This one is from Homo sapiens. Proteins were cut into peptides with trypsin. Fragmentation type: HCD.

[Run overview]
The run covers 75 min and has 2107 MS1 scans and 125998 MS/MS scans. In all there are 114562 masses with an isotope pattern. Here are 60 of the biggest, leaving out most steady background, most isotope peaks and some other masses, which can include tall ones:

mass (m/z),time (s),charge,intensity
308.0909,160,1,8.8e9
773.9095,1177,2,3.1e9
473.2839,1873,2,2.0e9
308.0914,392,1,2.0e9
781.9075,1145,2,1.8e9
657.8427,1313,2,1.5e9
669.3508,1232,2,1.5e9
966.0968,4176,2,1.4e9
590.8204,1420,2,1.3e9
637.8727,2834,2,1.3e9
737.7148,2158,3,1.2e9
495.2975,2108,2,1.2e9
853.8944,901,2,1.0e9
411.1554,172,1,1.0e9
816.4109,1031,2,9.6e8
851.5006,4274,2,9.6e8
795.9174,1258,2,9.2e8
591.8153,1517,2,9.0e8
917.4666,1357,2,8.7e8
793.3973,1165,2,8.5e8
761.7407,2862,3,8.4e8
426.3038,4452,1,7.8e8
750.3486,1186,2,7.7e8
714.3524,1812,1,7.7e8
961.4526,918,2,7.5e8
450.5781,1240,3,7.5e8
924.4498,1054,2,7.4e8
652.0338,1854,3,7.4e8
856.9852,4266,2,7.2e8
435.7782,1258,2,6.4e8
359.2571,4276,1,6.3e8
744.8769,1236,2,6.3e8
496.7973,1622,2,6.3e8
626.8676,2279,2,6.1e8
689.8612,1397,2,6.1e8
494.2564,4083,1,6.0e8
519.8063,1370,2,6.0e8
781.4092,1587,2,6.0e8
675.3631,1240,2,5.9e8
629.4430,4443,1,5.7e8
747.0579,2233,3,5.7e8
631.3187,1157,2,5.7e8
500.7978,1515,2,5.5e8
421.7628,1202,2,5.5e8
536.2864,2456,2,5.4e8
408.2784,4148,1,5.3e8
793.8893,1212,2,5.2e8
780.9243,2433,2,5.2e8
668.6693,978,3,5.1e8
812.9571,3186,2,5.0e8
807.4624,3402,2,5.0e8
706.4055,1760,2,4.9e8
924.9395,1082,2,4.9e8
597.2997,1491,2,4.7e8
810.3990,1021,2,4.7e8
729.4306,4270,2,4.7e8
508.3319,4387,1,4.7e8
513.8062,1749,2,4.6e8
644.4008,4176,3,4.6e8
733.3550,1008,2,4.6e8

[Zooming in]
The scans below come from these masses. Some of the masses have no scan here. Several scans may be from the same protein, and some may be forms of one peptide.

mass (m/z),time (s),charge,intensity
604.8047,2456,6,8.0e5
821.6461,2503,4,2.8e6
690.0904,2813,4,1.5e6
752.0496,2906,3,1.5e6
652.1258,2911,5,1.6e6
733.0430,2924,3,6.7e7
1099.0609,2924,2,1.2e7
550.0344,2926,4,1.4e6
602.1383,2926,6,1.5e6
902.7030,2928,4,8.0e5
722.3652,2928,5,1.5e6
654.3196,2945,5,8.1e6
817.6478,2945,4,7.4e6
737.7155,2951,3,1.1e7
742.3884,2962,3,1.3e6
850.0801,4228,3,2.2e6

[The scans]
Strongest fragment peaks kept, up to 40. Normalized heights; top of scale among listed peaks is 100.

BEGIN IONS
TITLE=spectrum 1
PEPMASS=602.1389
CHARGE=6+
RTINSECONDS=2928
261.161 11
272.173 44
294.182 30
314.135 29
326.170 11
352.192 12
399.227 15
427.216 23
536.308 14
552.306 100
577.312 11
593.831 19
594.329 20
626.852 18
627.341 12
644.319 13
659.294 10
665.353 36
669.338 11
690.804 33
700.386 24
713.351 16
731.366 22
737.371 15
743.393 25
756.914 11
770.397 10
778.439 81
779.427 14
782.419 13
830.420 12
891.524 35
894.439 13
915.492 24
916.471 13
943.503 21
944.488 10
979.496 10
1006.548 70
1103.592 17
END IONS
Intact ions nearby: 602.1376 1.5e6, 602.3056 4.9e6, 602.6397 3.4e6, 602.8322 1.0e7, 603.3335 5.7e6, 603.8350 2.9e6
Peak labels: 577.312 is y9(2+); 626.852 is y10(2+); 700.386 is y11(2+); 756.914 is y12(2+); 915.492 is y15(2+); 979.496 is y16(2+); 894.439 is y23(3+); 352.192 is b3; 731.366 is b6; 830.420 is b7; 713.351 is b6-H2O
Sequence: TIHMTFVPDEEVGGHQGMELFVQRPEFHALR [90%]
Source protein: Aminoacylase-1 (ACY1, Q03154)

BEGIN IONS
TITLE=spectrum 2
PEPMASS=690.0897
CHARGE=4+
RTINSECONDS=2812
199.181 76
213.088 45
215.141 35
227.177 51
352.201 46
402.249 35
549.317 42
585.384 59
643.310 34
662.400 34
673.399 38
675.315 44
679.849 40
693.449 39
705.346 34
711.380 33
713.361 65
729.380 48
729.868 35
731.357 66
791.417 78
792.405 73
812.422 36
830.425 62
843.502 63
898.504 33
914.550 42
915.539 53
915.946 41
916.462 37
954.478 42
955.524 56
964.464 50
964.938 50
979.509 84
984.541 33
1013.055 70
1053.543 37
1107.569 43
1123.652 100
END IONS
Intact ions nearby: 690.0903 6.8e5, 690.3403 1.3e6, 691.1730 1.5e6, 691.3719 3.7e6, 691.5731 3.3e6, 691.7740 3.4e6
Against scan 1, this peptide measures about 850.46 Da lighter. The peaks in common include scan 1's b3, b6 and b7.
Peak labels: 402.249 is y3; 549.317 is y4; 662.400 is y5; 979.509 is y8; 1107.569 is y9; 679.849 is y12(2+); 729.380 is y13(2+); 915.946 is y16(2+); 964.464 is y17(2+); 643.310 is y17(3+); 215.141 is b2; 352.201 is b3; 731.357 is b6; 830.425 is b7; 812.422 is b7-H2O
Sequence: TIHMTFVPDEEVGGHQGMELFVQR [90%]
Source protein: Aminoacylase-1 (ACY1, Q03154)

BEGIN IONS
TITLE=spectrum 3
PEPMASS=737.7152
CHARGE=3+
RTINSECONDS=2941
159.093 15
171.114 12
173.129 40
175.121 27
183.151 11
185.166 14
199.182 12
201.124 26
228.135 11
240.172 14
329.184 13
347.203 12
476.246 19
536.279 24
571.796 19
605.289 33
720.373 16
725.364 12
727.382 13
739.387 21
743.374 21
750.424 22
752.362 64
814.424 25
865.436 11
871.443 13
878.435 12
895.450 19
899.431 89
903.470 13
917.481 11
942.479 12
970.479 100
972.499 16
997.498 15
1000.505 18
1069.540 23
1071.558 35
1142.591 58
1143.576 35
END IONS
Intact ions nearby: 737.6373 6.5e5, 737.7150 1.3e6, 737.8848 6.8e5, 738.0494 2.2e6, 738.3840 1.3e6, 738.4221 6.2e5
Peak labels: 175.121 is y1; 347.203 is y3; 476.246 is y4; 605.289 is y5; 752.362 is y6; 899.431 is y7; 970.479 is y8; 1069.540 is y9; 201.124 is b2; 329.184 is b3; 1000.505 is b9; 1071.558 is b10; 536.279 is b10(2+); 1142.591 is b11; 571.796 is b11(2+); 997.498 is y18-NH3(2+); 173.129 is a2; 171.114 is internal-AV; 228.135 is internal-VQ; 240.172 is internal-PK[Methyl]
Sequence: TVQPK[Methyl]PDYGAAVAFFEETAR [65%]; TVQPKPD[Methyl]YGAAVAFFEETAR [20%]
Same sequence; the site is what is uncertain.
Source protein: Aminoacylase-1 (ACY1, Q03154)

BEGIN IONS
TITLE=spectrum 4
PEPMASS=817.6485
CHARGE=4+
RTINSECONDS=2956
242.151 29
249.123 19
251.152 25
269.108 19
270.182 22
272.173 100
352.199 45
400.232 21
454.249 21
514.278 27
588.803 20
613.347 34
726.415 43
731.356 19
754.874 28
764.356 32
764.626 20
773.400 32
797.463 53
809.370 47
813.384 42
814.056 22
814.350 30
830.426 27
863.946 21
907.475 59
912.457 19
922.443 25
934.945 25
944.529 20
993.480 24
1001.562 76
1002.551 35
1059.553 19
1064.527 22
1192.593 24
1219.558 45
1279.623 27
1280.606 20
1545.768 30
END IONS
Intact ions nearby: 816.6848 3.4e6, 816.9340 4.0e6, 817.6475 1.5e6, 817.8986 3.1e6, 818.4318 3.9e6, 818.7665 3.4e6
Compared with scan 1, this peptide measures about 340.22 Da lighter. The peaks in common include scan 1's b3, b6 and b7.
Peak labels: 813.384 is y6; 912.457 is y7; 1059.553 is y8; 934.945 is y16(2+); 1219.558 is y21(2+); 352.199 is b3; 731.356 is b6; 830.426 is b7
Sequence: TIHMTFVPDEEVGGHQGMELFVQRPEFH [90%]
Source protein: Aminoacylase-1 (ACY1, Q03154)

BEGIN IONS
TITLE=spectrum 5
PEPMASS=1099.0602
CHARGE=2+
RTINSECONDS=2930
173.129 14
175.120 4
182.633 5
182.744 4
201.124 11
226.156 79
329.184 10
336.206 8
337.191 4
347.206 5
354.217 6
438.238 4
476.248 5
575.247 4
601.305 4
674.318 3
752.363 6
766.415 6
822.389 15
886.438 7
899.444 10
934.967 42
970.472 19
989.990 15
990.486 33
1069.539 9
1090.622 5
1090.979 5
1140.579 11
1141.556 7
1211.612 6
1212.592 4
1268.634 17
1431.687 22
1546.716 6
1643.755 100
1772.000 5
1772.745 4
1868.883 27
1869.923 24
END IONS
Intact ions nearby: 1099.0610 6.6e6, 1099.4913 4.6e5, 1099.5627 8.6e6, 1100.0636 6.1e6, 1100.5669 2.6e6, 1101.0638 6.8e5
Peak labels: 175.120 is y1; 347.206 is y3; 476.248 is y4; 752.363 is y6; 970.472 is y8; 1069.539 is y9; 1140.579 is y10; 1211.612 is y11; 1268.634 is y12; 1431.687 is y13; 1546.716 is y14; 1643.755 is y15; 822.389 is y15(2+); 886.438 is y16(2+); 934.967 is y17(2+); 201.124 is b2; 329.184 is b3; 766.415 is b7; 989.990 is y18-H2O(2+); 990.486 is y18-NH3(2+); 173.129 is a2; 226.156 is internal-PK; 354.217 is internal-QPK; 438.238 is internal-PKPD; 575.247 is internal-PDYGAA; 601.305 is internal-PKPDY
Sequence: TVQPKPDYGAAVAFFEETAR [99%]
Source protein: Aminoacylase-1 (ACY1, Q03154)

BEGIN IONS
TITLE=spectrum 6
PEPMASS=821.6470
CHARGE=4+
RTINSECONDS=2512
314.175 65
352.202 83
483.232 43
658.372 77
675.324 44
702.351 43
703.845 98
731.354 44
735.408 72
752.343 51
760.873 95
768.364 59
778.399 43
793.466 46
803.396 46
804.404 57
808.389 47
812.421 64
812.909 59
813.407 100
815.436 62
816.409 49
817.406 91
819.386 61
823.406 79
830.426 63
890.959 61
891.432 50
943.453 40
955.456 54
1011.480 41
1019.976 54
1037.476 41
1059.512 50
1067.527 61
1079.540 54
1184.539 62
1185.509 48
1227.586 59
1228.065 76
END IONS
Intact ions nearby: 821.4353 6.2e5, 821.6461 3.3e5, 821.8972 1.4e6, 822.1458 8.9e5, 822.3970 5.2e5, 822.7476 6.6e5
Peak labels: 813.407 is y6; 817.406 is y13(2+); 1227.586 is y21(2+); 352.202 is b3; 483.232 is b4; 731.354 is b6; 830.426 is b7; 808.389 is y13-H2O(2+); 812.421 is b7-H2O
Sequence: TIHMTFVPDEEVGGHQGM[Oxidation]ELFVQRPEFH [50%]; TIHMTFVP[Oxidation]DEEVGGHQGMELFVQRPEFH [5%]
Same sequence; the site is what is uncertain.
Source protein: Aminoacylase-1 (ACY1, Q03154), if the peptide is right

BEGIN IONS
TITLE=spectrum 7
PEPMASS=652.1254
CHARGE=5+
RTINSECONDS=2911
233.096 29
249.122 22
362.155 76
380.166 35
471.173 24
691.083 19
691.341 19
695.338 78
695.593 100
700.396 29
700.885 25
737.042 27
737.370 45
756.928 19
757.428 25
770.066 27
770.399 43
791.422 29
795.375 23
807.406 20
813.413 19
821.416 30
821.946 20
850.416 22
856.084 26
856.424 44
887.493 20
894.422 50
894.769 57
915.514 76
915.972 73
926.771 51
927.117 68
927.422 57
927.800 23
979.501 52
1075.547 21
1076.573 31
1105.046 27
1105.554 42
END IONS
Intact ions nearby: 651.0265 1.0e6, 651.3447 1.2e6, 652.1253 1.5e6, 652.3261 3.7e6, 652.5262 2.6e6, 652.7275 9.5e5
Compared with scan 1, the neutral mass is about 351.20 Da lighter. Recurring here: that scan's y11(2+), y12(2+), y16(2+) and y23(3+). Shifted by that mass: scan 1's b6 to 380.166 (b3 here).
Peak labels: 700.396 is y11(2+); 756.928 is y12(2+); 979.501 is y16(2+); 1105.046 is y19(2+); 737.042 is y19(3+); 770.066 is y20(3+); 856.084 is y22(3+); 894.422 is y23(3+); 926.771 is y24(3+); 233.096 is b2; 380.166 is b3; 362.155 is b3-H2O; 471.173 is internal-PDEE; 737.370 is y19(3+) isotope; 757.428 is y12(2+) isotope; 770.399 is y20(3+) isotope; 856.424 is y22(3+) isotope; 1105.554 is y19(2+) isotope
Sequence: MTFVPDEEVGGHQGMELFVQRPEFHALR [90%]
Source protein: Aminoacylase-1 (ACY1, Q03154)

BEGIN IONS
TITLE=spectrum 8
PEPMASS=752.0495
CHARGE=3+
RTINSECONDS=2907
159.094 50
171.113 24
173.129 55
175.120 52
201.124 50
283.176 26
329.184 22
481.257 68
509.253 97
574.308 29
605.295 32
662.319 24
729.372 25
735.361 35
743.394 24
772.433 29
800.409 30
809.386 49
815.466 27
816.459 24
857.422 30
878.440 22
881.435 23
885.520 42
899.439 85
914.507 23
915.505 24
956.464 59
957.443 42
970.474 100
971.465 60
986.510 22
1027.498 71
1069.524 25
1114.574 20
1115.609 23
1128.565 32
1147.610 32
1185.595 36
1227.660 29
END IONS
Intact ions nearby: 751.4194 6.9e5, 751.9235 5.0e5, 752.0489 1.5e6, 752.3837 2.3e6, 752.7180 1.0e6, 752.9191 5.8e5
Peak labels: 175.120 is y1; 605.295 is y5; 899.439 is y7; 970.474 is y8; 1069.524 is y9; 1027.498 is y18(2+); 201.124 is b2; 329.184 is b3; 986.510 is b8; 1114.574 is b10; 1185.595 is b11; 881.435 is b16-NH3(2+); 173.129 is a2
Sequence: TVQPKPD[Carbamidomethyl]YGAAVAFFEETAR [15%]; TVQPK[Carbamidomethyl]PDYGAAVAFFEETAR [10%]; TVQPKPDYGAAVAFFE[Carbamidomethyl]ETAR [10%]; TVQPKPDYGAAVAFFEE[Carbamidomethyl]TAR [10%]
Same sequence; the site is what is uncertain.
Source protein: Aminoacylase-1 (ACY1, Q03154), if the peptide is right

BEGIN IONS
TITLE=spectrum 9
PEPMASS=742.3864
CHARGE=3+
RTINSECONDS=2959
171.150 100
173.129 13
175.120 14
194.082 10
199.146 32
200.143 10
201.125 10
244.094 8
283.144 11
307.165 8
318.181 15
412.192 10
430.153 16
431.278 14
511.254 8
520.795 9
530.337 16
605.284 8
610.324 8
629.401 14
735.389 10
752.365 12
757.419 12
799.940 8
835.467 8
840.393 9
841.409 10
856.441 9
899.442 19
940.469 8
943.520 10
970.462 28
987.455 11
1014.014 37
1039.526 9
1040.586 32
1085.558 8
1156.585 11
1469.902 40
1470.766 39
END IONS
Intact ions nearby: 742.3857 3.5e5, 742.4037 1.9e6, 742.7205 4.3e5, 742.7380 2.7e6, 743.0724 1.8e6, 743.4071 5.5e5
Peak labels: none
Sequence: no confident match

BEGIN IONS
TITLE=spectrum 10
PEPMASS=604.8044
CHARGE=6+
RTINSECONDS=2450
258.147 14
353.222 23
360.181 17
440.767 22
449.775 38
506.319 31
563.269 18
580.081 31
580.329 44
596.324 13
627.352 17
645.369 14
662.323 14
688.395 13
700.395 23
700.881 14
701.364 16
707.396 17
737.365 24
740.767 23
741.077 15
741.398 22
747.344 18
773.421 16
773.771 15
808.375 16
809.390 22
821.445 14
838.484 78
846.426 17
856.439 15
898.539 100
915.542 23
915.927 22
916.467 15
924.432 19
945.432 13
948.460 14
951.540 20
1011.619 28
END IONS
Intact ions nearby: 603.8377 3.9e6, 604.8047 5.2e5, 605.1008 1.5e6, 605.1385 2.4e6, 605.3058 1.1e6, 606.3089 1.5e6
Against scan 1, the neutral mass is about 15.99 Da heavier. Recurring here: that scan's y11(2+). Moved by the same mass: scan 1's b6 to 747.344, b7 to 846.426.
Peak labels: 258.147 is y6(3+); 700.395 is y11(2+); 821.445 is y13(2+); 747.344 is b6; 846.426 is b7
Sequence: TIHM[Oxidation]TFVPDEEVGGHQGMELFVQRPEFHALR [60%]
Source protein: Aminoacylase-1 (ACY1, Q03154), if the peptide is right

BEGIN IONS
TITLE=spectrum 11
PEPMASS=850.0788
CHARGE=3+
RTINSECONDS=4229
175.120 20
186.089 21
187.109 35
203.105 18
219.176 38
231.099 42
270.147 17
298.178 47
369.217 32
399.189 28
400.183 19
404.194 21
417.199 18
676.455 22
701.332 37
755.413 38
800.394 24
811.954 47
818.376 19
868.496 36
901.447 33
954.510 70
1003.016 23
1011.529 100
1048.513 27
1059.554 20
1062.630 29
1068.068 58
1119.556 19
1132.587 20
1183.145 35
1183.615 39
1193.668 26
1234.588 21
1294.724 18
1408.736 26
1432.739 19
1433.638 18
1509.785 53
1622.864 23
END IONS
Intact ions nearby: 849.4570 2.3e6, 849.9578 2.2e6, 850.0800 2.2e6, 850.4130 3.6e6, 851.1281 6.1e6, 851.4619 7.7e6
Peak labels: 175.120 is y1; 701.332 is y5; 800.394 is y6; 901.447 is y7; 1048.513 is y8; 1119.556 is y9; 1234.588 is y10; 186.089 is b2; 404.194 is b4; 818.376 is b8
Sequence: [Carbamidomethyl]-AGFALDEGIANPTDAFTVFYSER [35%]
Source protein: Aminoacylase-1 (ACY1, Q03154), if the peptide is right

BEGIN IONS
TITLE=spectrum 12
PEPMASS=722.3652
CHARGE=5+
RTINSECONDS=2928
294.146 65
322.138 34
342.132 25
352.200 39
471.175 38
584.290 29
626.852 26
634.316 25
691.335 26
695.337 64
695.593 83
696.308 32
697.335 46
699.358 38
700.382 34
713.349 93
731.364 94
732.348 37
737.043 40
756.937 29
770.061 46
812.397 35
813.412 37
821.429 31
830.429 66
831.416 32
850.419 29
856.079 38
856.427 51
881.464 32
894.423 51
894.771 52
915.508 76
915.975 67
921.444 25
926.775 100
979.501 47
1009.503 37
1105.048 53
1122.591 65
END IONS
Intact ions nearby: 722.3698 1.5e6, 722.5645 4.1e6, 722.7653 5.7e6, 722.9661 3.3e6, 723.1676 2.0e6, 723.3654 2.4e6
The same neutral mass as scan 1, in a different charge state and at about the same time. The peaks in common include scan 1's b3, b6, b7, y10(2+), y11(2+), y16(2+) and y23(3+).
Peak labels: 626.852 is y10(2+); 700.382 is y11(2+); 756.937 is y12(2+); 979.501 is y16(2+); 1105.048 is y19(2+); 737.043 is y19(3+); 770.061 is y20(3+); 856.079 is y22(3+); 894.423 is y23(3+); 926.775 is y24(3+); 352.200 is b3; 584.290 is b5; 731.364 is b6; 830.429 is b7; 713.349 is b6-H2O; 812.397 is b7-H2O; 691.335 is b12-H2O(2+); 342.132 is internal-PDE; 471.175 is internal-PDEE
Sequence: TIHMTFVPDEEVGGHQGMELFVQRPEFHALR [90%]
Source protein: Aminoacylase-1 (ACY1, Q03154)

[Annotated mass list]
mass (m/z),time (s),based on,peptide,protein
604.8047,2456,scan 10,TIHM[Oxidation]TFVPDEEVGGHQGMELFVQRPEFHALR (uncertain),"ACY1, if the peptide is right"
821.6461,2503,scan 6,TIHMTFVPDEEVGGHQGM[Oxidation]ELFVQRPEFH (only a guess),"ACY1, if the peptide is right"
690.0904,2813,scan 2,TIHMTFVPDEEVGGHQGMELFVQR,ACY1
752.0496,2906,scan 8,TVQPKPD[Carbamidomethyl]YGAAVAFFEETAR (only a guess),"ACY1, if the peptide is right"
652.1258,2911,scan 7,MTFVPDEEVGGHQGMELFVQRPEFHALR,ACY1
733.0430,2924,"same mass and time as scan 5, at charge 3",TVQPKPDYGAAVAFFEETAR,ACY1
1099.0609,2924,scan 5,TVQPKPDYGAAVAFFEETAR,ACY1
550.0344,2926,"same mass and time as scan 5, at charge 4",TVQPKPDYGAAVAFFEETAR,ACY1
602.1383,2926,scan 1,TIHMTFVPDEEVGGHQGMELFVQRPEFHALR,ACY1
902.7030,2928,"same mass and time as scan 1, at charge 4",TIHMTFVPDEEVGGHQGMELFVQRPEFHALR,ACY1
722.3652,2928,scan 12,TIHMTFVPDEEVGGHQGMELFVQRPEFHALR,ACY1
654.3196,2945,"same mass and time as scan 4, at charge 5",TIHMTFVPDEEVGGHQGMELFVQRPEFH,ACY1
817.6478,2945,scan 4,TIHMTFVPDEEVGGHQGMELFVQRPEFH,ACY1
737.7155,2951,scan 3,TVQPK[Methyl]PDYGAAVAFFEETAR (site uncertain),ACY1
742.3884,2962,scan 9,unlabelled,-
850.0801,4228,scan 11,[Carbamidomethyl]-AGFALDEGIANPTDAFTVFYSER (only a guess),"ACY1, if the peptide is right"

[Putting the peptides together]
- Scans 1, 2, 3, 4, 5, 7 and 12: 5 peptides of Aminoacylase-1 (ACY1, Q03154). These scans cover residues 24-43 and 138-168 of its 408 residues. Scans 6, 8, 10 and 11 may belong here too.